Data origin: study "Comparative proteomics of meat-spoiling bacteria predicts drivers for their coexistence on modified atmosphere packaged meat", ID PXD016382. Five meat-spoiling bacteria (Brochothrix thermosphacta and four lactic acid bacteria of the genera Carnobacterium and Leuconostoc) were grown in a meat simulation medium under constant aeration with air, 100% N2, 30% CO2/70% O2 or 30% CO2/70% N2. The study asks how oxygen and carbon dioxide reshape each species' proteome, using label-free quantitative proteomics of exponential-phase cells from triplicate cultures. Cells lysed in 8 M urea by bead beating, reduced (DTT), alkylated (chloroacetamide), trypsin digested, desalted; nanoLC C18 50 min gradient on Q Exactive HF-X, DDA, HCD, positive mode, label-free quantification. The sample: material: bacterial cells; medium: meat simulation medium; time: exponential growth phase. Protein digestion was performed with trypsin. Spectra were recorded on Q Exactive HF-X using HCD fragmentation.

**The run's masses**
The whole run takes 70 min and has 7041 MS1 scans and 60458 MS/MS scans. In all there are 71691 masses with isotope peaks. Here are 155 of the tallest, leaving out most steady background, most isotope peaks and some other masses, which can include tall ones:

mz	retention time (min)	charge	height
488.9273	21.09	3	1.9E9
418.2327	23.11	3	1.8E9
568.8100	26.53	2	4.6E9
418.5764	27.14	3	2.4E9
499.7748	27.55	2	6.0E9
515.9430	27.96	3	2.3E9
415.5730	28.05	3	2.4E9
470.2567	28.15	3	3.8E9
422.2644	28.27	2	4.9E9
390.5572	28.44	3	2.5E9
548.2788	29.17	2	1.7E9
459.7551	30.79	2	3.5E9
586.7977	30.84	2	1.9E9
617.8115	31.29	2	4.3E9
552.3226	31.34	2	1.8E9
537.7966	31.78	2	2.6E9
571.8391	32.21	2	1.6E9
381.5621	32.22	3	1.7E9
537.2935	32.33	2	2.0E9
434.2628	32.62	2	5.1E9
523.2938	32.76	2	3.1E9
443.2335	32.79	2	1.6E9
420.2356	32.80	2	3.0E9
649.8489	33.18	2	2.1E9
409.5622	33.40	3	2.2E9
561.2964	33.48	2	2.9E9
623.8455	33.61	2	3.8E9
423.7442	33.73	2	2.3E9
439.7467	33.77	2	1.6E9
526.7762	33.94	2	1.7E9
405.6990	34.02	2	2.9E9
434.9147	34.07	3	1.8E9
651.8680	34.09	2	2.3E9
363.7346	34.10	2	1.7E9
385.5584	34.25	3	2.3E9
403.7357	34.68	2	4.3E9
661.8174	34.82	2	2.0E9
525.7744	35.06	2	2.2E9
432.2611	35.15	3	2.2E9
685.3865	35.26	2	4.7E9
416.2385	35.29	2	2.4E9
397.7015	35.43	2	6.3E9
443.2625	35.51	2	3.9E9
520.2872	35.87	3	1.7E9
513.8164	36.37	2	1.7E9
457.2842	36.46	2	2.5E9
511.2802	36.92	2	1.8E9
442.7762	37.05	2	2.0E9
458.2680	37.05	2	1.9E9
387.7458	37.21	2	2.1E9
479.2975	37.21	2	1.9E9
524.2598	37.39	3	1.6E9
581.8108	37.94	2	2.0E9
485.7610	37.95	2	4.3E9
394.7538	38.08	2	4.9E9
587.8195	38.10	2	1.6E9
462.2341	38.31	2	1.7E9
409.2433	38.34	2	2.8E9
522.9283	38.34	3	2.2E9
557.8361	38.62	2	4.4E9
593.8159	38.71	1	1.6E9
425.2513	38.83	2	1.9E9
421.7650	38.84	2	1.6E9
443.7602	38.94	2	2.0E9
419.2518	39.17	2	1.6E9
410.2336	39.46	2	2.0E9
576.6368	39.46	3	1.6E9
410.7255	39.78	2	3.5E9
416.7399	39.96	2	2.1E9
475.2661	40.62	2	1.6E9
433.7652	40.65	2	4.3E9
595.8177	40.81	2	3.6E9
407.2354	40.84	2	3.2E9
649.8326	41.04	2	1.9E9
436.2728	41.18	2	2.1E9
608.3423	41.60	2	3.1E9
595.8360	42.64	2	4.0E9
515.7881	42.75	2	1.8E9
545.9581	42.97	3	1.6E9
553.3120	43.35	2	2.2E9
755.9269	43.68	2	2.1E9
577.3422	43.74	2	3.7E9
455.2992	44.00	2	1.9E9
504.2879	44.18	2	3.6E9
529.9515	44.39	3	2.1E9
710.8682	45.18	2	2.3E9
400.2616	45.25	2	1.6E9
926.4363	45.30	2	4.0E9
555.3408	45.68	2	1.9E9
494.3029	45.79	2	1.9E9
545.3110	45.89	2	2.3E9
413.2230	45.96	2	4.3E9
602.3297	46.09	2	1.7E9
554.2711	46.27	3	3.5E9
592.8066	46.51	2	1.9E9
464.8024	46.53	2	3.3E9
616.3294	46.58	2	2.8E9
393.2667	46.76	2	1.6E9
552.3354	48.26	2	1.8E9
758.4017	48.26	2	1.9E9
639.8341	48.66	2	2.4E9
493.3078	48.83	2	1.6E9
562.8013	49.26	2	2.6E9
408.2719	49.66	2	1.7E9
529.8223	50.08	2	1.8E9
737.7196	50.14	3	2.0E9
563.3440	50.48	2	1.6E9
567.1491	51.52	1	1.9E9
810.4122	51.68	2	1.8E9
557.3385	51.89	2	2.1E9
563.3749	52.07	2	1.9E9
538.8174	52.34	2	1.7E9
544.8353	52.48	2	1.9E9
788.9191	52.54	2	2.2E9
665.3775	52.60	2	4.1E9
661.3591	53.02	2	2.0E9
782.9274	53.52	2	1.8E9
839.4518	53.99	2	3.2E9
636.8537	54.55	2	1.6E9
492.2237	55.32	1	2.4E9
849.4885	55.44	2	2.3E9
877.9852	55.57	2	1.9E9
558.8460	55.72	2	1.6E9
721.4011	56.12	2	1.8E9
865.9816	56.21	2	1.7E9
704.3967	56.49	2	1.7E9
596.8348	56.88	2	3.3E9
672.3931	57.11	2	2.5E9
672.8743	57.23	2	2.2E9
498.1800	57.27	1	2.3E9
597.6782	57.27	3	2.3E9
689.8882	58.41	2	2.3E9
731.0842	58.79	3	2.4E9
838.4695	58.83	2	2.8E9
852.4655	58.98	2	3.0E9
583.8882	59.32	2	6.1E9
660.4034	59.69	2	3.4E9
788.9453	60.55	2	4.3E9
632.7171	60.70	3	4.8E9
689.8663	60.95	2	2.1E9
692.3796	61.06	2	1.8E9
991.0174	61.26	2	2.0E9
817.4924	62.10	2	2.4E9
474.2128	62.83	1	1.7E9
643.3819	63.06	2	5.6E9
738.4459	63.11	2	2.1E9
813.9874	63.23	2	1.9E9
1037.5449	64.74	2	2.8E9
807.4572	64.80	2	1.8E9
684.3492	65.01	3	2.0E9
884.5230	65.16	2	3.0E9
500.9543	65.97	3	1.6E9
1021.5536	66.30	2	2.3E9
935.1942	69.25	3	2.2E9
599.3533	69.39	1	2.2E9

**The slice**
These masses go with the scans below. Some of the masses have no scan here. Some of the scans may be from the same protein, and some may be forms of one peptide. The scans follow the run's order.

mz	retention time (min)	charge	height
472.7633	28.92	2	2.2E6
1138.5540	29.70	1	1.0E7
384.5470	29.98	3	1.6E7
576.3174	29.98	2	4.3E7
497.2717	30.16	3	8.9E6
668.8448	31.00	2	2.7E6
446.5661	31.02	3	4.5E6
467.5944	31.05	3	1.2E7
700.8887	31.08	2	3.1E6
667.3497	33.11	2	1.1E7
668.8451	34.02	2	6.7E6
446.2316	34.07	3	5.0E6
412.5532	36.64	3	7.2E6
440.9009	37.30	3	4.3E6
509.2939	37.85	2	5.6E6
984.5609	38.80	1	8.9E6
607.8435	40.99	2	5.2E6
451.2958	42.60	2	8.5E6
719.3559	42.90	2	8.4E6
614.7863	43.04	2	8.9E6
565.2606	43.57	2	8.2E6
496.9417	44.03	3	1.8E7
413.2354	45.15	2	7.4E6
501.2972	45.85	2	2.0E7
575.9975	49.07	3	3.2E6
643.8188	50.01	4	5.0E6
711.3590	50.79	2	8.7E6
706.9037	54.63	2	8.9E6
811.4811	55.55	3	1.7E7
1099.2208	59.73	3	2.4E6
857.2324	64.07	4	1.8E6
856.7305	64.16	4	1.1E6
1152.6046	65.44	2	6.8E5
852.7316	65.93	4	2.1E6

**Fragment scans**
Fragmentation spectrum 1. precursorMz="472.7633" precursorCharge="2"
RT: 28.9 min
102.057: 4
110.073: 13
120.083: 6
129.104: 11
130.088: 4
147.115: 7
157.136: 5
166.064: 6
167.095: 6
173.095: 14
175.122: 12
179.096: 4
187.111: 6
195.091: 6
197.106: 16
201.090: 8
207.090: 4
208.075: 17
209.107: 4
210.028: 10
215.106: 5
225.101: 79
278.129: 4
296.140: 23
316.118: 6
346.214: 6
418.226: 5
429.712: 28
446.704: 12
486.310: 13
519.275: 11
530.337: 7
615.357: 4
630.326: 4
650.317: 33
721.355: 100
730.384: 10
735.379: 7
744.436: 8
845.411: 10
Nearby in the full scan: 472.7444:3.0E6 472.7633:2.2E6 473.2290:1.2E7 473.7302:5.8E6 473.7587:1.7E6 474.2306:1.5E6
What it could be:
1. AEDVAIAQK 90%
From: Alanine racemase (CNY62_09360, A0A1D2LLD6)
Marked peaks: [(102.057, "imm E"), (129.104, "y1-H2O"), (130.088, "y1-NH3"), (147.115, "y1"), (173.095, "a2"), (201.090, "b2"), (316.118, "b3"), (346.214, "y3"), (530.337, "y5"), (744.436, "y7")]
Probably mixed in: SHAMTGWR, charge 2, m/z 473.23; its peaks: y1 175.122, b2 225.101, b3 296.140, y3 418.226, y4 519.275, y5 650.317, y6 721.355

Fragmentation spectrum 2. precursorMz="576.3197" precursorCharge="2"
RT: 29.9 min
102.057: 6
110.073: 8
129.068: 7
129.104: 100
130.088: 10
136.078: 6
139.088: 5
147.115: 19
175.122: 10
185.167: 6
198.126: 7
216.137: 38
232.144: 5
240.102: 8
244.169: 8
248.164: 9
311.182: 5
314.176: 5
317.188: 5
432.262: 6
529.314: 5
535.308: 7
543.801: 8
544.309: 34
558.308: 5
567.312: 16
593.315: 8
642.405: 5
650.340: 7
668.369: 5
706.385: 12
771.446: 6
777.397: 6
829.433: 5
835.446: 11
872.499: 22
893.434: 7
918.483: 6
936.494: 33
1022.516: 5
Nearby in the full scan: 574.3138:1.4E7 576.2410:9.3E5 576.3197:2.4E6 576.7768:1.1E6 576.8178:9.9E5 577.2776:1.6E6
What it could be:
1. SKTEIM(+15.99)SALR 99%
From: 2,3,4,5-tetrahydropyridine-2,6-dicarboxylate N-acetyltransferase (dapD, A0A1D2KYQ9)
Marked peaks: [(102.057, "imm E"), (175.122, "y1"), (198.126, "b2-H2O"), (216.137, "b2"), (317.188, "b3"), (529.314, "y5-CH4SO"), (567.312, "prec-H2O²⁺"), (593.315, "y5"), (642.405, "y6-CH4SO"), (771.446, "y7-CH4SO"), (835.446, "y7"), (872.499, "y8-CH4SO"), (918.483, "y8-H2O"), (936.494, "y8")]

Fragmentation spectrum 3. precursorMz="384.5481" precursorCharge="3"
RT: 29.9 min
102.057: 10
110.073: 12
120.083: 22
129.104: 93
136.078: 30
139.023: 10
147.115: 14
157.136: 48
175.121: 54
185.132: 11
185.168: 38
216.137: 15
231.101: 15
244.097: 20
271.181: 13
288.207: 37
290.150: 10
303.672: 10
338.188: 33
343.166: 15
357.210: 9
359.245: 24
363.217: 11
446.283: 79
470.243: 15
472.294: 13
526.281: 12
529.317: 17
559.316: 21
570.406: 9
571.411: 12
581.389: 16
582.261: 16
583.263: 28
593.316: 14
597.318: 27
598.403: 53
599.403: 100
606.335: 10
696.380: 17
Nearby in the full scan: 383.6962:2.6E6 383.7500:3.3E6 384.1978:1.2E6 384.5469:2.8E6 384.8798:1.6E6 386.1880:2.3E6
The same neutral mass as scan 2, at another charge and at about the same time. Shared peaks include that scan's b2, y1 and y5.
What it could be:
1. SKTEIM(+15.99)SALR 99%
From: 2,3,4,5-tetrahydropyridine-2,6-dicarboxylate N-acetyltransferase (dapD, A0A1D2KYQ9)
Marked peaks: [(102.057, "imm E"), (175.121, "y1"), (216.137, "b2"), (271.181, "y2-NH3"), (288.207, "y2"), (359.245, "y3"), (363.217, "prec-CH4SO³⁺"), (446.283, "y4"), (529.317, "y5-CH4SO"), (559.316, "b5"), (593.316, "y5")]

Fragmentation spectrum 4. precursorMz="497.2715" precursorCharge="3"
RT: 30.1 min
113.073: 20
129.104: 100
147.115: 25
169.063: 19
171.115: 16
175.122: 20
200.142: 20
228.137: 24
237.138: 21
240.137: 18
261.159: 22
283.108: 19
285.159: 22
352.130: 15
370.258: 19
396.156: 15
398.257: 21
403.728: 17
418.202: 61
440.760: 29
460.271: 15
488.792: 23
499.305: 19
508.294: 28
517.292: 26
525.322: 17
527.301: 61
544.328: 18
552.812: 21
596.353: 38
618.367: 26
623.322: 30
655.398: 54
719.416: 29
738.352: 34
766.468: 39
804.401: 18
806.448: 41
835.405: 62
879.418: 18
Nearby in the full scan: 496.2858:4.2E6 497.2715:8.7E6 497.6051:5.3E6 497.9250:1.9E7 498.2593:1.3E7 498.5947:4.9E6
What it could be:
1. RAGIEKPDDYVAR 99%
From: Histidine phosphatase family protein (CNY62_11350, A0A1D2LHN6)
Marked peaks: [(175.122, "y1"), (370.258, "a4"), (398.257, "b4"), (418.202, "y7²⁺"), (499.305, "a5"), (508.294, "y4"), (527.301, "b5"), (623.322, "y5"), (655.398, "b6"), (738.352, "y6"), (835.405, "y7")]

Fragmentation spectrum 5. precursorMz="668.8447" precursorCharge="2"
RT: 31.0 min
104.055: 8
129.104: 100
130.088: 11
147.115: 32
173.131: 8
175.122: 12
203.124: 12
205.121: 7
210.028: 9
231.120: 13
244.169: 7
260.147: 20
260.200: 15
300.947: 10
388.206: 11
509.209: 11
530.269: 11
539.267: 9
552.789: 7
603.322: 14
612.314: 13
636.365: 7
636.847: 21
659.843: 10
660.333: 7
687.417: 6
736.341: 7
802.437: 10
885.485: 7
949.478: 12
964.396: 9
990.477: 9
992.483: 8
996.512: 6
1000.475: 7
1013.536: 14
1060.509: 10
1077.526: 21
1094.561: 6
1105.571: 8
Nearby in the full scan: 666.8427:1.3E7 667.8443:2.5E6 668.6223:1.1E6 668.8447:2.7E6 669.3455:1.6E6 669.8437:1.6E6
What it could be:
1. MKQM(+15.99)DANEIIK 99%
From: 2,3,4,5-tetrahydropyridine-2,6-dicarboxylate N-acetyltransferase (dapD, A0A1D2KYQ9)
Marked peaks: [(104.055, "imm M"), (129.104, "y1-H2O"), (130.088, "y1-NH3"), (147.115, "y1"), (260.147, "b2"), (260.200, "y2"), (388.206, "b3"), (530.269, "y9-H2O²⁺"), (539.267, "y9²⁺"), (603.322, "y10²⁺"), (659.843, "prec-H2O²⁺"), (660.333, "prec-NH3²⁺"), (687.417, "y6"), (802.437, "y7"), (885.485, "y8-CH4SO"), (949.478, "y8"), (964.396, "b8"), (1013.536, "y9-CH4SO"), (1060.509, "y9-NH3"), (1077.526, "y9")]

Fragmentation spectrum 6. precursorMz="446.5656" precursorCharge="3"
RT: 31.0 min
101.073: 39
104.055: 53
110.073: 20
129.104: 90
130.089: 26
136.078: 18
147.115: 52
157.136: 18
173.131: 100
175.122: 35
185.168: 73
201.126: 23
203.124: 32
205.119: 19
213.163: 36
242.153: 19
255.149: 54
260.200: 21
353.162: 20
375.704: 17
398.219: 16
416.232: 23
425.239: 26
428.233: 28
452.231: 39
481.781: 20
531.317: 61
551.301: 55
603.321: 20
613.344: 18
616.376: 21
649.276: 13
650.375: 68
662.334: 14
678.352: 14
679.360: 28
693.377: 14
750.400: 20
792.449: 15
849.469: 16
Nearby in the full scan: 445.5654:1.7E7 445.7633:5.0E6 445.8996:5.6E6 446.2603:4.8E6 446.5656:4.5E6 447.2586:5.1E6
What it could be:
1. MKQM(+15.99)DANEIIK isolated at M+1 65%
2. M(+15.99)KQMDANEIIK isolated at M+1 5%
The doubt is over which residue is modified.
From: 2,3,4,5-tetrahydropyridine-2,6-dicarboxylate N-acetyltransferase (dapD, A0A1D2KYQ9), if the peptide is right
Marked peaks (best match): [(104.055, "imm M"), (130.089, "y1-NH3"), (147.115, "y1"), (260.200, "y2"), (603.321, "y10²⁺"), (616.376, "y5")]

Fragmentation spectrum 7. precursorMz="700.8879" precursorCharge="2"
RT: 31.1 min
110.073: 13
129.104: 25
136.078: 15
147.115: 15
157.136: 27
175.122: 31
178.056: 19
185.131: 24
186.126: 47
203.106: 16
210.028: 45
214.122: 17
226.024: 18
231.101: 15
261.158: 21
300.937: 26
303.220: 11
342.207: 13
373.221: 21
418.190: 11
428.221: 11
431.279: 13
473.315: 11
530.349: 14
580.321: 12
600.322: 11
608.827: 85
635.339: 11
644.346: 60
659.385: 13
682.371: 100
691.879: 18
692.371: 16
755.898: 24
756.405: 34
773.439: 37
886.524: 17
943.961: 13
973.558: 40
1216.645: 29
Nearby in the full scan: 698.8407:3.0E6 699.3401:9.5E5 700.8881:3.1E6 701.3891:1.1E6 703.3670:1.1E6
What it could be:
1. LAGGESLNEVQKR 99%
From: Histidine phosphatase family protein (CNY62_11350, A0A1D2LHN6)
Marked peaks: [(157.136, "a2"), (175.122, "y1"), (185.131, "b2"), (303.220, "y2"), (428.221, "b5"), (431.279, "y3"), (530.349, "y4"), (580.321, "y10²⁺"), (608.827, "y11²⁺"), (635.339, "y12-H2O²⁺"), (644.346, "y12²⁺"), (691.879, "prec-H2O²⁺"), (692.371, "prec-NH3²⁺"), (756.405, "y6-NH3"), (773.439, "y6"), (886.524, "y7"), (973.558, "y8"), (1216.645, "y11")]

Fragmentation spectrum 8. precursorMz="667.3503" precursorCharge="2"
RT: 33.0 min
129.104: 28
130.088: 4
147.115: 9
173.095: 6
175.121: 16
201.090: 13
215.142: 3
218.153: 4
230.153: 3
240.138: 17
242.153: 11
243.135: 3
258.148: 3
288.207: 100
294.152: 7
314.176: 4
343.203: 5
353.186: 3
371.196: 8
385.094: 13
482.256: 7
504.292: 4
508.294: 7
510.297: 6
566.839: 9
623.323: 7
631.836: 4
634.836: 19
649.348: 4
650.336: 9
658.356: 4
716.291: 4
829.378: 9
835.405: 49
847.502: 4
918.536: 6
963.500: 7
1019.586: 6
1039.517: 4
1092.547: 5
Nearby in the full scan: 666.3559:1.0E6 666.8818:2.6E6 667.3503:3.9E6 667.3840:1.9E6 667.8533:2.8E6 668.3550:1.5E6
Compared with scan 4, this peptide measures about 156.11 Da lighter. Recurring here: that scan's y1, y4, y5 and y7. Moved by the same mass: that scan's b4 to 242.153 (b3 here), b5 to 371.196 (b4 here).
What it could be:
1. AGIEKPDDYVAR 99%
From: Histidine phosphatase family protein (CNY62_11350, A0A1D2LHN6)
Marked peaks: [(175.121, "y1"), (242.153, "b3"), (343.203, "a4"), (353.186, "b4-H2O"), (371.196, "b4"), (482.256, "y8²⁺"), (508.294, "y4"), (623.323, "y5"), (631.836, "y11²⁺"), (835.405, "y7"), (963.500, "y8"), (1092.547, "y9")]
Probably mixed in: REEGDELPIM(+15.99)K, charge 2, m/z 666.84; its peaks: y1 147.115, y2 294.152, y4 504.292, b6 716.291, b7 829.378, b9 1039.517

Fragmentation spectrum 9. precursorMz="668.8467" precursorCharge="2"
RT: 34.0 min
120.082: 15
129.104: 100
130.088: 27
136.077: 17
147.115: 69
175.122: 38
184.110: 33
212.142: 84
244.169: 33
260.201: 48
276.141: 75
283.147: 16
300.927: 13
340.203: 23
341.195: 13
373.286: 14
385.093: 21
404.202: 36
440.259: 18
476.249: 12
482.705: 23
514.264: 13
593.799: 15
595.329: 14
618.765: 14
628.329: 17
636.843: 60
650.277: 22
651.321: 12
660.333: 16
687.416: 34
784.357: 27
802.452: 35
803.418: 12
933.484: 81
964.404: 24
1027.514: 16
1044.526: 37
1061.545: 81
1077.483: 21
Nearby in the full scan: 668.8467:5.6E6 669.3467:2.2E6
Same precursor as scan 5, but 3 min later. A modification may sit on another residue here, which would move the fragments between the two sites. Shared peaks include that scan's b8, y1, y2 and y6.
What it could be:
1. M(+15.99)KQMDANEIIK 99%
From: 2,3,4,5-tetrahydropyridine-2,6-dicarboxylate N-acetyltransferase (dapD, A0A1D2KYQ9)
Marked peaks: [(129.104, "y1-H2O"), (130.088, "y1-NH3"), (147.115, "y1"), (212.142, "b2-CH4SO"), (260.201, "y2"), (276.141, "b2"), (340.203, "b3-CH4SO"), (373.286, "y3"), (404.202, "b3"), (482.705, "b8²⁺"), (595.329, "y10²⁺"), (636.843, "prec-CH4SO²⁺"), (650.277, "b5"), (660.333, "prec-NH3²⁺"), (687.416, "y6"), (933.484, "y8"), (964.404, "b8"), (1044.526, "y9-NH3"), (1061.545, "y9"), (1077.483, "b9")]

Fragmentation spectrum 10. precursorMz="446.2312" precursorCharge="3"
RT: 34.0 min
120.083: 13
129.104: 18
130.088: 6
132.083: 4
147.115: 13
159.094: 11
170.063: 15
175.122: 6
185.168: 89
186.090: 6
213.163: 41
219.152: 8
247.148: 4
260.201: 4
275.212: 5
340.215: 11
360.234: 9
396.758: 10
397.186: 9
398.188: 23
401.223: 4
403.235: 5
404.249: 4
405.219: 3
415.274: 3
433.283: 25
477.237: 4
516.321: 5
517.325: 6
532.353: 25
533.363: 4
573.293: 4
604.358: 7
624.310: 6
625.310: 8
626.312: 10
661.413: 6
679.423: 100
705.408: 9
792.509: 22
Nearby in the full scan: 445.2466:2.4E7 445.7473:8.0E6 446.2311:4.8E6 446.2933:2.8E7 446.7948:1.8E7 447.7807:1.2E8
What it could be:
1. MKQM(+15.99)DANEIIK 45%
2. M(+15.99)KQMDANEIIK 15%
The doubt is over which residue is modified.
From: 2,3,4,5-tetrahydropyridine-2,6-dicarboxylate N-acetyltransferase (dapD, A0A1D2KYQ9), if the peptide is right
Marked peaks (best match): [(130.088, "y1-NH3"), (147.115, "y1"), (186.090, "b3-NH3²⁺"), (260.201, "y2")]

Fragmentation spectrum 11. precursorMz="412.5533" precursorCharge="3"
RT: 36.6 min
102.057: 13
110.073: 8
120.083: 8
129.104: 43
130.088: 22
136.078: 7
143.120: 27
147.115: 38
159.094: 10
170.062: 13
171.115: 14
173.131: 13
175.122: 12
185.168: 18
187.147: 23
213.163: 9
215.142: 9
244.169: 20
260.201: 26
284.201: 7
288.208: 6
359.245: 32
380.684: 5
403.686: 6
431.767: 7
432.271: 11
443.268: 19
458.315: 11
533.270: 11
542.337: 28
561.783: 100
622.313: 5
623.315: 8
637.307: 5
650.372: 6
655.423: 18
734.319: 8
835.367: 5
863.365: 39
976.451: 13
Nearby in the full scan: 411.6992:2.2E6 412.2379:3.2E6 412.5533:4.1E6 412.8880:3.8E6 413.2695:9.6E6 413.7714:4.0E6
What it could be:
1. IGFRDEEEIK 90%
From: Alanine racemase (CNY62_09360, A0A1D2LLD6)
Marked peaks: [(102.057, "imm E"), (120.083, "imm F"), (129.104, "y1-H2O"), (130.088, "y1-NH3"), (143.120, "a2"), (147.115, "y1"), (171.115, "b2"), (260.201, "y2"), (533.270, "y8²⁺"), (561.783, "y9²⁺"), (976.451, "b8")]
Probably mixed in: GLIVAQPK, charge 2, m/z 413.27; its peaks: y2 244.169, b3 284.201, y4 443.268, y5 542.337, y6 655.423

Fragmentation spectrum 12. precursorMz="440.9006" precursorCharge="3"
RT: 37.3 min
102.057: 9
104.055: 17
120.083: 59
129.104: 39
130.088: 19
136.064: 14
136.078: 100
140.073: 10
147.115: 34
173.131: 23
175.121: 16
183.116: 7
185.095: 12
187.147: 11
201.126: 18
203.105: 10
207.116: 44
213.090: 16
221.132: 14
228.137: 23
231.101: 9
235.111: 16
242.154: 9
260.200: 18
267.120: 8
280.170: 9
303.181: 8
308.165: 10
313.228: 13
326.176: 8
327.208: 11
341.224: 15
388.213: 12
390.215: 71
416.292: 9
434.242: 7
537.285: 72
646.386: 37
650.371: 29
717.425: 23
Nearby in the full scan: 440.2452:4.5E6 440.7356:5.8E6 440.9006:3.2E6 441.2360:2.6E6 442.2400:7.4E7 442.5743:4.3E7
What it could be:
1. MKQMDANEIIK 90%
From: 2,3,4,5-tetrahydropyridine-2,6-dicarboxylate N-acetyltransferase (dapD, A0A1D2KYQ9)
Marked peaks: [(104.055, "imm M"), (130.088, "y1-NH3"), (147.115, "y1"), (187.147, "y3²⁺"), (260.200, "y2")]

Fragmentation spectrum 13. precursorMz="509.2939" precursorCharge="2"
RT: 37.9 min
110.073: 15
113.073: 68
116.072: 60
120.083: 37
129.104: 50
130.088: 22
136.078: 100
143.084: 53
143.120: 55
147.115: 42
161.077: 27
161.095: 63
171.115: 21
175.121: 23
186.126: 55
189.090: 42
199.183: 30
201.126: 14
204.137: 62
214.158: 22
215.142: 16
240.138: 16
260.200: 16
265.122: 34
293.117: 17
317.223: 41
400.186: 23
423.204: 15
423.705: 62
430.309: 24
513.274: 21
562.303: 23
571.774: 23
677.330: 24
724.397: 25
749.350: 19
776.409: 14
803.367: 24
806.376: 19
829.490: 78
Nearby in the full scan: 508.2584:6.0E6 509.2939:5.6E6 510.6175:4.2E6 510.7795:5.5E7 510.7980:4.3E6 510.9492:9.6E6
What it could be:
1. LLEM(+15.99)GITPK 60%
From: Thiamine diphosphokinase (thiN, A0A2X0QB13), if the peptide is right
Marked peaks: [(130.088, "y1-NH3"), (147.115, "y1"), (199.183, "a2")]

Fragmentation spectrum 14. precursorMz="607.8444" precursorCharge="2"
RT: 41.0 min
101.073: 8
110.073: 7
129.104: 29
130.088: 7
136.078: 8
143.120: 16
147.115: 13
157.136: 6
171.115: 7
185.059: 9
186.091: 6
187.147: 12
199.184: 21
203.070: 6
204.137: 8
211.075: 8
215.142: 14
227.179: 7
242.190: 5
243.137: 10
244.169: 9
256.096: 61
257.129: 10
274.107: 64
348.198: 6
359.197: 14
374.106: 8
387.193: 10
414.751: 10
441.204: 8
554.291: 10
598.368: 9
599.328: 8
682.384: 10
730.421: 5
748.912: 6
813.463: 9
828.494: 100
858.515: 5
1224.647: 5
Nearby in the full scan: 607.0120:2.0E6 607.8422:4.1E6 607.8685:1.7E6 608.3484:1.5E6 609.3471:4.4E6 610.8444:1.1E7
What it could be:
1. N(+0.98)SAIPEVDLKK 75%
From: 2,3,4,5-tetrahydropyridine-2,6-dicarboxylate N-acetyltransferase (dapD, A0A1D2KYQ9), if the peptide is right
Marked peaks: [(129.104, "y1-H2O"), (130.088, "y1-NH3"), (147.115, "y1"), (185.059, "b2-H2O"), (203.070, "b2"), (242.190, "int. LK"), (256.096, "b3-H2O"), (274.107, "b3"), (359.197, "a4"), (387.193, "b4"), (414.751, "y7²⁺"), (441.204, "int. PEVD"), (554.291, "int. PEVDL"), (599.328, "prec-NH3²⁺"), (682.384, "int. PEVDLK"), (828.494, "y7")]

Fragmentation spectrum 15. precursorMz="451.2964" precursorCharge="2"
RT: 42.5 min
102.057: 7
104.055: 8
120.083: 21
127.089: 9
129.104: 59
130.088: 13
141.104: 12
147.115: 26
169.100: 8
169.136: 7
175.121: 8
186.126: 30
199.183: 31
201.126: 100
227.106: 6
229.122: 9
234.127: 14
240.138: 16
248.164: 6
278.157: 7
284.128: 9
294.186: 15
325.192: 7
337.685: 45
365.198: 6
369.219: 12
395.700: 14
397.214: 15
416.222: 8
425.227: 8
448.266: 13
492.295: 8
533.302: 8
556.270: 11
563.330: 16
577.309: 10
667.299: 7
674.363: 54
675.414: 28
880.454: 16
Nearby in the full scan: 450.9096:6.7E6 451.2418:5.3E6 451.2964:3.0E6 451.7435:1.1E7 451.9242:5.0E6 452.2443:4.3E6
What it could be:
1. LITTNVLK 90%
From: Histidine phosphatase family protein (CNY62_11350, A0A1D2LHN6)
Marked peaks: [(130.088, "y1-NH3"), (147.115, "y1"), (199.183, "a2"), (675.414, "y6")]

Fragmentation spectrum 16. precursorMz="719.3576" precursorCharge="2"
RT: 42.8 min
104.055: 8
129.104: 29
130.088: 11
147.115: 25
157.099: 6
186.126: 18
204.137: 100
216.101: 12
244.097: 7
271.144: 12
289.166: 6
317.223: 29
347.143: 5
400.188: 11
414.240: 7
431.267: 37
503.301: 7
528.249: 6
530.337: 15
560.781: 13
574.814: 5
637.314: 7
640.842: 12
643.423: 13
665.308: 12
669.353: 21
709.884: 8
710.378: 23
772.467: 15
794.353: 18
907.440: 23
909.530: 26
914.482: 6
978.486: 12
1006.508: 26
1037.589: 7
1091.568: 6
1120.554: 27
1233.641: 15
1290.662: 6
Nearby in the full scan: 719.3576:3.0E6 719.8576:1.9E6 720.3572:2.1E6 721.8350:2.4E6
What it could be:
1. NTMIDM(+15.99)NVTLGGR 90%
From: 2,3,4,5-tetrahydropyridine-2,6-dicarboxylate N-acetyltransferase (dapD, A0A1D2KYQ9)
Marked peaks: [(104.055, "imm M"), (216.101, "b2"), (289.166, "y3"), (347.143, "b3"), (503.301, "y5"), (914.482, "y9-CH4SO"), (978.486, "y9"), (1091.568, "y10")]

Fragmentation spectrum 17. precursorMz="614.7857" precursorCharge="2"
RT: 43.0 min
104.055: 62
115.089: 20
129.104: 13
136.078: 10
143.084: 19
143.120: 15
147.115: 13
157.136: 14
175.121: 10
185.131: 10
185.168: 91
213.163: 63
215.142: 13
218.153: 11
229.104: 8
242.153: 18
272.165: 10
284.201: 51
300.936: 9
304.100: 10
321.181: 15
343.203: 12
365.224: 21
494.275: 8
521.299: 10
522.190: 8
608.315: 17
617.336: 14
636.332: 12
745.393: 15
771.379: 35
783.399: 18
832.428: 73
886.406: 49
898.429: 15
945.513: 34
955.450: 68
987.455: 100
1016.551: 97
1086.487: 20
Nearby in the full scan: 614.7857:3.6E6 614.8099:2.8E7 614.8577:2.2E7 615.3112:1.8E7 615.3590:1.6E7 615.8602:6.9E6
What it could be:
1. AAMGDFDSLSSK 99%
From: Thiamine diphosphokinase (thiN, A0A2X0QB13)
Marked peaks: [(104.055, "imm M"), (115.089, "a2"), (129.104, "y1-H2O"), (143.084, "b2"), (147.115, "y1"), (304.100, "int. MGD"), (321.181, "y3"), (521.299, "y5"), (636.332, "y6"), (783.399, "y7"), (898.429, "y8"), (955.450, "y9"), (1086.487, "y10")]
Probably mixed in: AGITDYNEFAK, charge 2, m/z 614.81; its peaks: y2 218.153, b3 242.153, b4 343.203, y3 365.224, y5 608.315, y6 771.379, y7 886.406, y8 987.455

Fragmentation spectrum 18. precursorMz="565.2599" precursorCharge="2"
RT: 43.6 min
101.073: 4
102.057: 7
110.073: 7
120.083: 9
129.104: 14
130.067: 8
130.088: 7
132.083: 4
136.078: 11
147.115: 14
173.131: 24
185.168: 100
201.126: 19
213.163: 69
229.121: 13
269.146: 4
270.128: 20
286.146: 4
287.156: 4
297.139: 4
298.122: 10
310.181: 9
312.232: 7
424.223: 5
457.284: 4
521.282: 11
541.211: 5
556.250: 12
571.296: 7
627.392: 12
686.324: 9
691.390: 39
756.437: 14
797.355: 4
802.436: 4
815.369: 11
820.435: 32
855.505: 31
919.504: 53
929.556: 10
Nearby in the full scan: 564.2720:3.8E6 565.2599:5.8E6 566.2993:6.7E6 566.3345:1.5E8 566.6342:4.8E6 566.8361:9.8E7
What it could be:
1. QWEDFNYK 99%
From: Histidine phosphatase family protein (CNY62_11350, A0A1D2LHN6)
Marked peaks: [(101.073, "a1"), (102.057, "imm E"), (120.083, "imm F"), (129.104, "y1-H2O"), (130.088, "y1-NH3"), (136.078, "imm Y"), (147.115, "y1"), (287.156, "a2"), (297.139, "b2-H2O"), (298.122, "b2-NH3"), (310.181, "y2"), (424.223, "y3"), (541.211, "b4-H2O"), (556.250, "prec-H2O²⁺"), (571.296, "y4"), (686.324, "y5"), (797.355, "y6-H2O"), (815.369, "y6")]

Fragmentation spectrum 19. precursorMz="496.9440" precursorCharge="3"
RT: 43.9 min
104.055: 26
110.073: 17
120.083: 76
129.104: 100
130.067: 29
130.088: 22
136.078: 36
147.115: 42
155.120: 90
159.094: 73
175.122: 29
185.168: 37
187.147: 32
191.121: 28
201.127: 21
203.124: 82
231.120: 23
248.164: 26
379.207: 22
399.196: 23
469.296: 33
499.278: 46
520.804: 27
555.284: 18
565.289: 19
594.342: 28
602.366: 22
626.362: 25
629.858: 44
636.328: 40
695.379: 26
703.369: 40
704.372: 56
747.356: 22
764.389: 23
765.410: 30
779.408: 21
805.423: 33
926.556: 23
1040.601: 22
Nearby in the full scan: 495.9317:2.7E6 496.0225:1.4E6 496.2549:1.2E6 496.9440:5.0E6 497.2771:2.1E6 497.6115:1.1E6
What it could be:
1. VMAFNGNLERPLK 98%
From: DUF1093 domain-containing protein (BTBSAS_70004, A0A1D2JY25)
Marked peaks: [(104.055, "imm M"), (120.083, "imm F"), (129.104, "y1-H2O"), (130.088, "y1-NH3"), (147.115, "y1"), (203.124, "a2"), (231.120, "b2"), (520.804, "y9²⁺"), (594.342, "y10²⁺"), (629.858, "y11²⁺"), (695.379, "y12²⁺"), (926.556, "y8"), (1040.601, "y9")]
Probably mixed in: VKPTAEVQAWMTK, charge 3, m/z 496.93; its peaks: y2 248.164, y3 379.207, y4 565.289, b6 626.362, y5 636.328, y6 764.389

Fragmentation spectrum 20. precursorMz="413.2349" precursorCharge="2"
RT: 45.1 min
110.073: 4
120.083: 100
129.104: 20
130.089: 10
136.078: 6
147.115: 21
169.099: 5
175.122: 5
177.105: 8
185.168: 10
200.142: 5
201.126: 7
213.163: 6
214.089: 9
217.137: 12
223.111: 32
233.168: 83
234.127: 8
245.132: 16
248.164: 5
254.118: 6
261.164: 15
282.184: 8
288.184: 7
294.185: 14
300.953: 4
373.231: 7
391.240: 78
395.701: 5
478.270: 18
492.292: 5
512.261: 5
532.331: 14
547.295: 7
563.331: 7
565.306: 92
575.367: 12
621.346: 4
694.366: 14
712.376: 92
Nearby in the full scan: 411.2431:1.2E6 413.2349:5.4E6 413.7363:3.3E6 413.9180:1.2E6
What it could be:
1. IFSSPFK 99%
From: Histidine phosphatase family protein (CNY62_11350, A0A1D2LHN6)
Marked peaks: [(120.083, "imm F"), (129.104, "y1-H2O"), (130.089, "y1-NH3"), (147.115, "y1"), (217.137, "int. PF-CO"), (233.168, "a2"), (245.132, "int. PF"), (261.164, "b2"), (294.185, "y2"), (373.231, "y3-H2O"), (391.240, "y3"), (478.270, "y4"), (547.295, "y5-H2O"), (565.306, "y5"), (694.366, "y6-H2O"), (712.376, "y6")]

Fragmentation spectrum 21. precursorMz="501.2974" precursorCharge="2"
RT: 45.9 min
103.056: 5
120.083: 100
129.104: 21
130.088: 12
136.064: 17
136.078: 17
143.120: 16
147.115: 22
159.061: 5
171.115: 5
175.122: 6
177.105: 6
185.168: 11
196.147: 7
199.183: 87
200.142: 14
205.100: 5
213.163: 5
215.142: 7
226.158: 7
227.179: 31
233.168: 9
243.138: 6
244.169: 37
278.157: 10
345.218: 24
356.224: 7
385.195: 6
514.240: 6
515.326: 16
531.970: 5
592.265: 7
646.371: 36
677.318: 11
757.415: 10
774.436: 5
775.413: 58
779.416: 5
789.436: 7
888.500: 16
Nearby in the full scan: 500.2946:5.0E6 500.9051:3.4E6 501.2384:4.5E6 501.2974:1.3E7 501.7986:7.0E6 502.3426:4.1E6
What it could be:
1. LLEMGITPK 99%
From: Thiamine diphosphokinase (thiN, A0A2X0QB13)
Marked peaks: [(129.104, "y1-H2O"), (130.088, "y1-NH3"), (143.120, "int. GI-CO"), (147.115, "y1"), (171.115, "int. GI"), (199.183, "a2"), (215.142, "int. IT"), (226.158, "y2-H2O"), (227.179, "b2"), (243.138, "int. LE"), (244.169, "y2"), (345.218, "y3"), (356.224, "b3"), (515.326, "y5"), (646.371, "y6"), (775.413, "y7"), (888.500, "y8")]

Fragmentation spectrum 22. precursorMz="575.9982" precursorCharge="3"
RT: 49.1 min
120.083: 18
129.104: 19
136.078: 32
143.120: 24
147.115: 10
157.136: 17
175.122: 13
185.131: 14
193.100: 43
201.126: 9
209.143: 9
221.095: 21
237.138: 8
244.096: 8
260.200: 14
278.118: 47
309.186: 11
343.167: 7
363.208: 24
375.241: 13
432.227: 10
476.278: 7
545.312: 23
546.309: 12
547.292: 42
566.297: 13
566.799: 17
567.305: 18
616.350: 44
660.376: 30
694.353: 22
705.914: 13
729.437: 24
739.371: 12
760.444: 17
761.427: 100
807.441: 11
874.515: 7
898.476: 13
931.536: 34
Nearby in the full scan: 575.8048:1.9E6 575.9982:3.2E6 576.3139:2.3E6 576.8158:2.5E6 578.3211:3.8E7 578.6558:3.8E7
What it could be:
1. ANKLNVEEVIALQER 90%
From: Histidine phosphatase family protein (CNY62_11350, A0A1D2LHN6)
Marked peaks: [(175.122, "y1"), (432.227, "y3"), (545.312, "y4"), (616.350, "y5"), (729.437, "y6"), (898.476, "b8")]
Probably mixed in: QDVLSMTDLK, charge 2, m/z 575.30; its peaks: y1 147.115, b2 244.096, y2 260.200, b3 343.167, y4 476.278, y6 694.353, y7 807.441

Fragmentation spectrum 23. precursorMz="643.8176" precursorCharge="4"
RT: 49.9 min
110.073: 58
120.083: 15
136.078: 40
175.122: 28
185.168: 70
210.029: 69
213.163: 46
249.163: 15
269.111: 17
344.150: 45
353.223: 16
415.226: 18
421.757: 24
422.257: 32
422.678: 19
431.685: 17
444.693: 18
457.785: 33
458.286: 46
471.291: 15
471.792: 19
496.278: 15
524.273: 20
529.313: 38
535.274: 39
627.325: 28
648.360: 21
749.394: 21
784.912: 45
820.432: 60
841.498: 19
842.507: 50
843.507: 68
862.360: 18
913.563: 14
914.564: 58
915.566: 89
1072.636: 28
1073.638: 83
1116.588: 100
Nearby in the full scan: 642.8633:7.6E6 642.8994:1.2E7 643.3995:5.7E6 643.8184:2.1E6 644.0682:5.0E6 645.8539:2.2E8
What it could be:
1. YIHC(+57.02)SNSAAALMHPELEISC(+57.02)IR 90%
From: Alanine racemase (CNY62_09360, A0A1D2LLD6)
Marked peaks: [(110.073, "imm H"), (136.078, "imm Y"), (175.122, "y1"), (249.163, "a2"), (422.678, "b7-H2O²⁺"), (431.685, "b7²⁺"), (535.274, "y4"), (627.325, "y10²⁺"), (648.360, "y5"), (749.394, "y12²⁺"), (784.912, "y13²⁺"), (820.432, "y14²⁺"), (862.360, "b7"), (1116.588, "y9")]

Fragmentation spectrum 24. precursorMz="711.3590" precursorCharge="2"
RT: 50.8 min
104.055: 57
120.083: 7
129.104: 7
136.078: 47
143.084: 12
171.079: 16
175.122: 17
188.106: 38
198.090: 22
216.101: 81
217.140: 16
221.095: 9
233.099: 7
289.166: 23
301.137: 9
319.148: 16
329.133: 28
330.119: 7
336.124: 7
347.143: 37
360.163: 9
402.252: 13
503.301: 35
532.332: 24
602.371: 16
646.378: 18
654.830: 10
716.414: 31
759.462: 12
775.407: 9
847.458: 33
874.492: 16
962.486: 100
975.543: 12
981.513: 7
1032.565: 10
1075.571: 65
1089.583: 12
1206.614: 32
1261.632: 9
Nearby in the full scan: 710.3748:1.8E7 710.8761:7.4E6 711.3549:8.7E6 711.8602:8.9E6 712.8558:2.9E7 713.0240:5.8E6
Against scan 16, this peptide measures about 16.00 Da lighter. Shared peaks include that scan's b2, b3, y3 and y5. Moved by the same mass: scan 16's y9 to 962.486, y10 to 1075.571.
What it could be:
1. NTMIDMNVTLGGR 99%
From: 2,3,4,5-tetrahydropyridine-2,6-dicarboxylate N-acetyltransferase (dapD, A0A1D2KYQ9)
Marked peaks: [(104.055, "imm M"), (175.122, "y1"), (188.106, "a2"), (198.090, "b2-H2O"), (216.101, "b2"), (233.099, "int. TM"), (289.166, "y3"), (319.148, "a3"), (329.133, "b3-H2O"), (330.119, "b3-NH3"), (347.143, "b3"), (360.163, "int. MID"), (402.252, "y4"), (503.301, "y5"), (602.371, "y6"), (716.414, "y7"), (847.458, "y8"), (962.486, "y9"), (1075.571, "y10"), (1206.614, "y11")]

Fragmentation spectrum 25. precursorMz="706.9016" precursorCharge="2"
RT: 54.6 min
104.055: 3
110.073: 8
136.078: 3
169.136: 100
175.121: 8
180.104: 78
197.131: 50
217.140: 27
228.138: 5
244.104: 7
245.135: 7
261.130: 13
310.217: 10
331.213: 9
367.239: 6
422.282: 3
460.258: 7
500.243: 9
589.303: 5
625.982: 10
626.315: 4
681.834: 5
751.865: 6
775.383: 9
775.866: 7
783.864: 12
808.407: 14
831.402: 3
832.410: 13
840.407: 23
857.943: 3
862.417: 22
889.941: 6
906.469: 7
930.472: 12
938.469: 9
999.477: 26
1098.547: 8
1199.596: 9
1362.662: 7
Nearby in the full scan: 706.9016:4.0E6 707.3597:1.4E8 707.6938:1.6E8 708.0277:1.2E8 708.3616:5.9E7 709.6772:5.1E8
What it could be:
1. LNVEEVIALQER 60%
From: Histidine phosphatase family protein (CNY62_11350, A0A1D2LHN6), if the peptide is right
Marked peaks: [(175.121, "y1"), (228.138, "b2")]

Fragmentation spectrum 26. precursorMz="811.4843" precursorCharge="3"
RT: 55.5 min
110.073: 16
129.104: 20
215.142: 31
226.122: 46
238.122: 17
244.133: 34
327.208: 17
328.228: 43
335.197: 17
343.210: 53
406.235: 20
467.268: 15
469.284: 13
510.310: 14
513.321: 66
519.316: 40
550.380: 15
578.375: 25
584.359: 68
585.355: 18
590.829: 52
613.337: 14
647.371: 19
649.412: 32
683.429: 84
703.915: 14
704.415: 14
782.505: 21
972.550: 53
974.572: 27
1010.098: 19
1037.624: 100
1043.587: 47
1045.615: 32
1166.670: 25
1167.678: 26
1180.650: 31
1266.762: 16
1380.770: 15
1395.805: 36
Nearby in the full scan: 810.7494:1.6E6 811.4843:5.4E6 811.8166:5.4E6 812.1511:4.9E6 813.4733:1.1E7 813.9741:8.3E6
What it could be:
1. GSVVAAGAVVIKDVEPGTVVAGIPAR 90%
From: 2,3,4,5-tetrahydropyridine-2,6-dicarboxylate N-acetyltransferase (dapD, A0A1D2KYQ9)
Marked peaks: [(226.122, "b3-H2O"), (244.133, "b3"), (327.208, "int. GAVV"), (343.210, "y3"), (467.268, "b6-H2O"), (510.310, "y11-H2O²⁺"), (513.321, "y5"), (519.316, "y11²⁺"), (584.359, "y6"), (613.337, "b8"), (683.429, "y7"), (782.505, "y8"), (974.572, "y20²⁺"), (1010.098, "y21²⁺"), (1037.624, "y11"), (1045.615, "b23²⁺"), (1166.670, "y12"), (1167.678, "y12+i"), (1266.762, "b14"), (1380.770, "y14"), (1395.805, "b15")]

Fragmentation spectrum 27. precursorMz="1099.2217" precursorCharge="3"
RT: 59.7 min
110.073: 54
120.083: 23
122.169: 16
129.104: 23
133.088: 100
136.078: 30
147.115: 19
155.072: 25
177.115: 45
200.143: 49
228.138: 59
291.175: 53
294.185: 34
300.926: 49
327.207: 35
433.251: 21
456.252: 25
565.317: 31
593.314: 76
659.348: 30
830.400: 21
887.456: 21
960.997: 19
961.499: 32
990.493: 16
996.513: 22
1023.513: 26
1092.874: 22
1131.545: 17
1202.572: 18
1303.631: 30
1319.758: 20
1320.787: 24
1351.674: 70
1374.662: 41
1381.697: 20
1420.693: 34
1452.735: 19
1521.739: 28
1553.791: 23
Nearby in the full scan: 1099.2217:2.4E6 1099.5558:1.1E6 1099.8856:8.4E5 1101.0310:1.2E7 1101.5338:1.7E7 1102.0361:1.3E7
What it could be:
1. NIVEHPTAQLEGVFTHFATADELDTTYFK isolated at M+1 90%
From: Alanine racemase (CNY62_09360, A0A1D2LLD6)
Marked peaks: [(110.073, "imm H"), (120.083, "imm F"), (129.104, "y1-H2O"), (136.078, "imm Y"), (147.115, "y1"), (200.143, "a2"), (228.138, "b2"), (294.185, "y2"), (327.207, "b3"), (456.252, "b4"), (565.317, "a5"), (593.314, "b5"), (659.348, "y5"), (887.456, "y7"), (960.997, "b17²⁺"), (961.499, "b17²⁺+i"), (996.513, "b18²⁺"), (1092.874, "prec-H2O³⁺"), (1131.545, "y9"), (1202.572, "y10"), (1303.631, "y11"), (1351.674, "y24²⁺"), (1374.662, "y12"), (1521.739, "y13")]

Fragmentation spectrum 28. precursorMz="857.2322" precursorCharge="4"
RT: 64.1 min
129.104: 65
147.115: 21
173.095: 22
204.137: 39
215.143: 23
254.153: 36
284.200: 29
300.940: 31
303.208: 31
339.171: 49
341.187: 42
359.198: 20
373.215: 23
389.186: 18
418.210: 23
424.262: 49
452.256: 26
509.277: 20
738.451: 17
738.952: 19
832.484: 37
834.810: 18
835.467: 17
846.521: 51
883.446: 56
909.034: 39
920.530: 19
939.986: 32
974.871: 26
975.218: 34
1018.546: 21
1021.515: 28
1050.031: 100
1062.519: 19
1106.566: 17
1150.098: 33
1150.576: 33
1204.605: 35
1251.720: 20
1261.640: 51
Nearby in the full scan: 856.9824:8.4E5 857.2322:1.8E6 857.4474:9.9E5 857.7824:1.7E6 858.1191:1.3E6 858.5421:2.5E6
What it could be:
1. LGIAM(+15.99)YGLSPSMEIKPMLPYQLKPALALFSK isolated at M+2 75%
2. LGIAMYGLSPSM(+15.99)EIKPMLPYQLKPALALFSK isolated at M+2 10%
The doubt is over which residue is modified.
From: Alanine racemase (CNY62_09360, A0A1D2LLD6)
Marked peaks (best match): [(129.104, "y1-H2O"), (147.115, "y1"), (284.200, "b3"), (738.451, "y13²⁺"), (738.952, "y13²⁺+i"), (834.810, "y22³⁺"), (846.521, "y8"), (909.034, "y16²⁺"), (920.530, "y25³⁺"), (974.871, "y26³⁺"), (1106.566, "b11"), (1251.720, "y22²⁺")]

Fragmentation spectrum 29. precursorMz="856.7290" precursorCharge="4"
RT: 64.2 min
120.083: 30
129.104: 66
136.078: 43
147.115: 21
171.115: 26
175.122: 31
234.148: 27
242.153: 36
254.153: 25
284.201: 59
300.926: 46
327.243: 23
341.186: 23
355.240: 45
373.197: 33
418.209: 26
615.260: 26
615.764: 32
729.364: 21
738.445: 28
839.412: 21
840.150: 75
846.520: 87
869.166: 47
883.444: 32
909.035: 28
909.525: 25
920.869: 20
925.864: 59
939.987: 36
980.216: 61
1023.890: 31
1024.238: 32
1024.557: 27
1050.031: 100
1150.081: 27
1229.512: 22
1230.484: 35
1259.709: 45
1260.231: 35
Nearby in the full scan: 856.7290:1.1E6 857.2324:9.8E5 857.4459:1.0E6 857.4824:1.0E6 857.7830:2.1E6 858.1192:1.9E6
What it could be:
1. LGIAMYGLSPSM(+15.99)EIKPMLPYQLKPALALFSK 80%
From: Alanine racemase (CNY62_09360, A0A1D2LLD6), if the peptide is right
Marked peaks: [(120.083, "imm F"), (129.104, "y1-H2O"), (136.078, "imm Y"), (147.115, "y1"), (171.115, "b2"), (234.148, "y2"), (242.153, "int. GIA"), (284.201, "b3"), (327.243, "a4"), (355.240, "b4"), (373.197, "int. GIAM"), (738.445, "y13²⁺"), (840.150, "y22³⁺"), (846.520, "y8"), (909.035, "y16²⁺"), (925.864, "y25³⁺"), (980.216, "y26³⁺"), (1023.890, "y27³⁺"), (1259.709, "y22²⁺")]

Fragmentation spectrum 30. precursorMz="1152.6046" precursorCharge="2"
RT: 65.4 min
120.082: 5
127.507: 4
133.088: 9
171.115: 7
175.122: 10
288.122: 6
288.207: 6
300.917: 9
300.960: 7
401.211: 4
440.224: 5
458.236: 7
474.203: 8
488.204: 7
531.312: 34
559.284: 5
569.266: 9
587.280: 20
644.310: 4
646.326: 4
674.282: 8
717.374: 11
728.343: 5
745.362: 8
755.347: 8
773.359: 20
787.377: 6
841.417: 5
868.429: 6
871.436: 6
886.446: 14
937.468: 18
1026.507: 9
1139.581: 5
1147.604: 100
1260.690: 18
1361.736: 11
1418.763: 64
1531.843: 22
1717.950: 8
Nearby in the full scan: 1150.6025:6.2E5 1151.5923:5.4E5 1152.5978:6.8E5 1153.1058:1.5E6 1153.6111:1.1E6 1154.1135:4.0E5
What it could be:
1. VAETGEWIGTLPIGYADGWLR 99%
From: Alanine racemase (CNY62_09360, A0A1D2LLD6)
Marked peaks: [(171.115, "b2"), (175.122, "y1"), (288.122, "int. ETG"), (288.207, "y2"), (401.211, "b4"), (440.224, "b5-H2O"), (458.236, "b5"), (474.203, "int. TGEW"), (531.312, "y4"), (559.284, "a6"), (569.266, "b6-H2O"), (587.280, "b6"), (717.374, "y6"), (745.362, "a7"), (755.347, "b7-H2O"), (773.359, "b7"), (868.429, "b8-H2O"), (886.446, "b8"), (937.468, "y8"), (1026.507, "b10-H2O"), (1139.581, "b11-H2O"), (1147.604, "y10"), (1260.690, "y11"), (1361.736, "y12"), (1418.763, "y13"), (1531.843, "y14"), (1717.950, "y15")]

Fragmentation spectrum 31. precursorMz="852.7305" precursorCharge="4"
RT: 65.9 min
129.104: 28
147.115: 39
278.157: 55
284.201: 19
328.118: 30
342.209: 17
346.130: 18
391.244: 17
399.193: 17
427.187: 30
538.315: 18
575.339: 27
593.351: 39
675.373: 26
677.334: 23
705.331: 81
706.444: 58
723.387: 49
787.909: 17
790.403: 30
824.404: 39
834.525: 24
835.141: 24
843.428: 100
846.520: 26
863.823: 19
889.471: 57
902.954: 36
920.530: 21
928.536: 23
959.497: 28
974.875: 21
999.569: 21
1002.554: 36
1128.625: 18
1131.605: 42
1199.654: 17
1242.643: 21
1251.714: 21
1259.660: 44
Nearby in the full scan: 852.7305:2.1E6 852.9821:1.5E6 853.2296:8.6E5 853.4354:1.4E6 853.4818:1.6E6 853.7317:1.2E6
What it could be:
1. LGIAMYGLSPSMEIKPMLPYQLKPALALFSK 60%
From: Alanine racemase (CNY62_09360, A0A1D2LLD6), if the peptide is right
Marked peaks: [(129.104, "y1-H2O"), (147.115, "y1"), (284.201, "b3"), (787.909, "b15-NH3²⁺"), (846.520, "y8"), (863.823, "y23³⁺"), (920.530, "y25³⁺"), (974.875, "y26³⁺"), (1251.714, "y22²⁺")]
Probably mixed in: LLDYAEAGDNIGALLR, charge 2, m/z 852.46; its peaks: b3 342.209, y9 928.536, y10 999.569, y12 1199.654

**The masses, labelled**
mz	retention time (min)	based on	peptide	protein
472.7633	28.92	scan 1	AEDVAIAQK	Alanine racemase (A0A1D2LLD6)
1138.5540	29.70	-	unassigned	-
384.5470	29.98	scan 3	SKTEIM(+15.99)SALR	dapD
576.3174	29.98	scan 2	SKTEIM(+15.99)SALR	dapD
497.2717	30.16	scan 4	RAGIEKPDDYVAR	Histidine phosphatase family protein (A0A1D2LHN6)
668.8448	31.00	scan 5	MKQM(+15.99)DANEIIK	dapD
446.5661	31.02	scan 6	MKQM(+15.99)DANEIIK isolated at M+1 (uncertain)	dapD, if the peptide is right
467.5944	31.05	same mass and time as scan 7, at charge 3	LAGGESLNEVQKR	Histidine phosphatase family protein (A0A1D2LHN6)
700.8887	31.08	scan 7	LAGGESLNEVQKR	Histidine phosphatase family protein (A0A1D2LHN6)
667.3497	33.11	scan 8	AGIEKPDDYVAR	Histidine phosphatase family protein (A0A1D2LHN6)
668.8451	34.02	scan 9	M(+15.99)KQMDANEIIK	dapD
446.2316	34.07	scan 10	MKQM(+15.99)DANEIIK (only a guess)	dapD, if the peptide is right
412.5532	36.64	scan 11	IGFRDEEEIK	Alanine racemase (A0A1D2LLD6)
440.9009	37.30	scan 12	MKQMDANEIIK	dapD
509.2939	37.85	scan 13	LLEM(+15.99)GITPK (uncertain)	thiN, if the peptide is right
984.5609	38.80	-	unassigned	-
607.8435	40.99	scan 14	N(+0.98)SAIPEVDLKK (uncertain)	dapD, if the peptide is right
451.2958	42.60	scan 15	LITTNVLK	Histidine phosphatase family protein (A0A1D2LHN6)
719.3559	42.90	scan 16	NTMIDM(+15.99)NVTLGGR	dapD
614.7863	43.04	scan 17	AAMGDFDSLSSK	thiN
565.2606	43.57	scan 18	QWEDFNYK	Histidine phosphatase family protein (A0A1D2LHN6)
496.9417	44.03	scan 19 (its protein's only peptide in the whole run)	VMAFNGNLERPLK	DUF1093 domain-containing protein (A0A1D2JY25) (rests on one peptide)
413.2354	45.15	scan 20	IFSSPFK	Histidine phosphatase family protein (A0A1D2LHN6)
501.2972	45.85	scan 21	LLEMGITPK	thiN
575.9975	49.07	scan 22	ANKLNVEEVIALQER	Histidine phosphatase family protein (A0A1D2LHN6)
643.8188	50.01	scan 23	YIHC(+57.02)SNSAAALMHPELEISC(+57.02)IR	Alanine racemase (A0A1D2LLD6)
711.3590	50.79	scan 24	NTMIDMNVTLGGR	dapD
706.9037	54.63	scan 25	LNVEEVIALQER (uncertain)	Histidine phosphatase family protein (A0A1D2LHN6), if the peptide is right
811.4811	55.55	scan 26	GSVVAAGAVVIKDVEPGTVVAGIPAR	dapD
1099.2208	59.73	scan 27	NIVEHPTAQLEGVFTHFATADELDTTYFK isolated at M+1	Alanine racemase (A0A1D2LLD6)
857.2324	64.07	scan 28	LGIAM(+15.99)YGLSPSMEIKPMLPYQLKPALALFSK isolated at M+2 (site uncertain)	Alanine racemase (A0A1D2LLD6)
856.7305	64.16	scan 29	LGIAMYGLSPSM(+15.99)EIKPMLPYQLKPALALFSK (uncertain)	Alanine racemase (A0A1D2LLD6), if the peptide is right
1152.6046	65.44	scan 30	VAETGEWIGTLPIGYADGWLR	Alanine racemase (A0A1D2LLD6)
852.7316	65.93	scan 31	LGIAMYGLSPSMEIKPMLPYQLKPALALFSK (uncertain)	Alanine racemase (A0A1D2LLD6), if the peptide is right

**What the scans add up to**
- Scans 1, 11, 23, 27, 28 and 30: 6 peptides of Alanine racemase (CNY62_09360, A0A1D2LLD6). These scans cover residues 91-99, 138-147, 152-180, 199-251 and 272-292 of its 371 residues. Scans 29 and 31 may belong here too.
- Scans 2, 3, 5, 9, 12, 16, 24 and 26: 4 peptides of 2,3,4,5-tetrahydropyridine-2,6-dicarboxylate N-acetyltransferase (dapD, A0A1D2KYQ9). These scans cover residues 1-11, 127-139, 189-214 and 225-234 of its 236 residues. Scans 6, 10 and 14 may belong here too.
- Scans 4, 7, 8, 15, 18, 20 and 22: 7 peptides of Histidine phosphatase family protein (CNY62_11350, A0A1D2LHN6). These scans cover residues 48-54, 66-80, 84-117 and 179-186 of its 188 residues. Scan 25 may belong here too.
- Scans 17 and 21: 2 peptides of Thiamine diphosphokinase (thiN, A0A2X0QB13). These scans cover residues 35-55 of its 212 residues. Scan 13 may belong here too.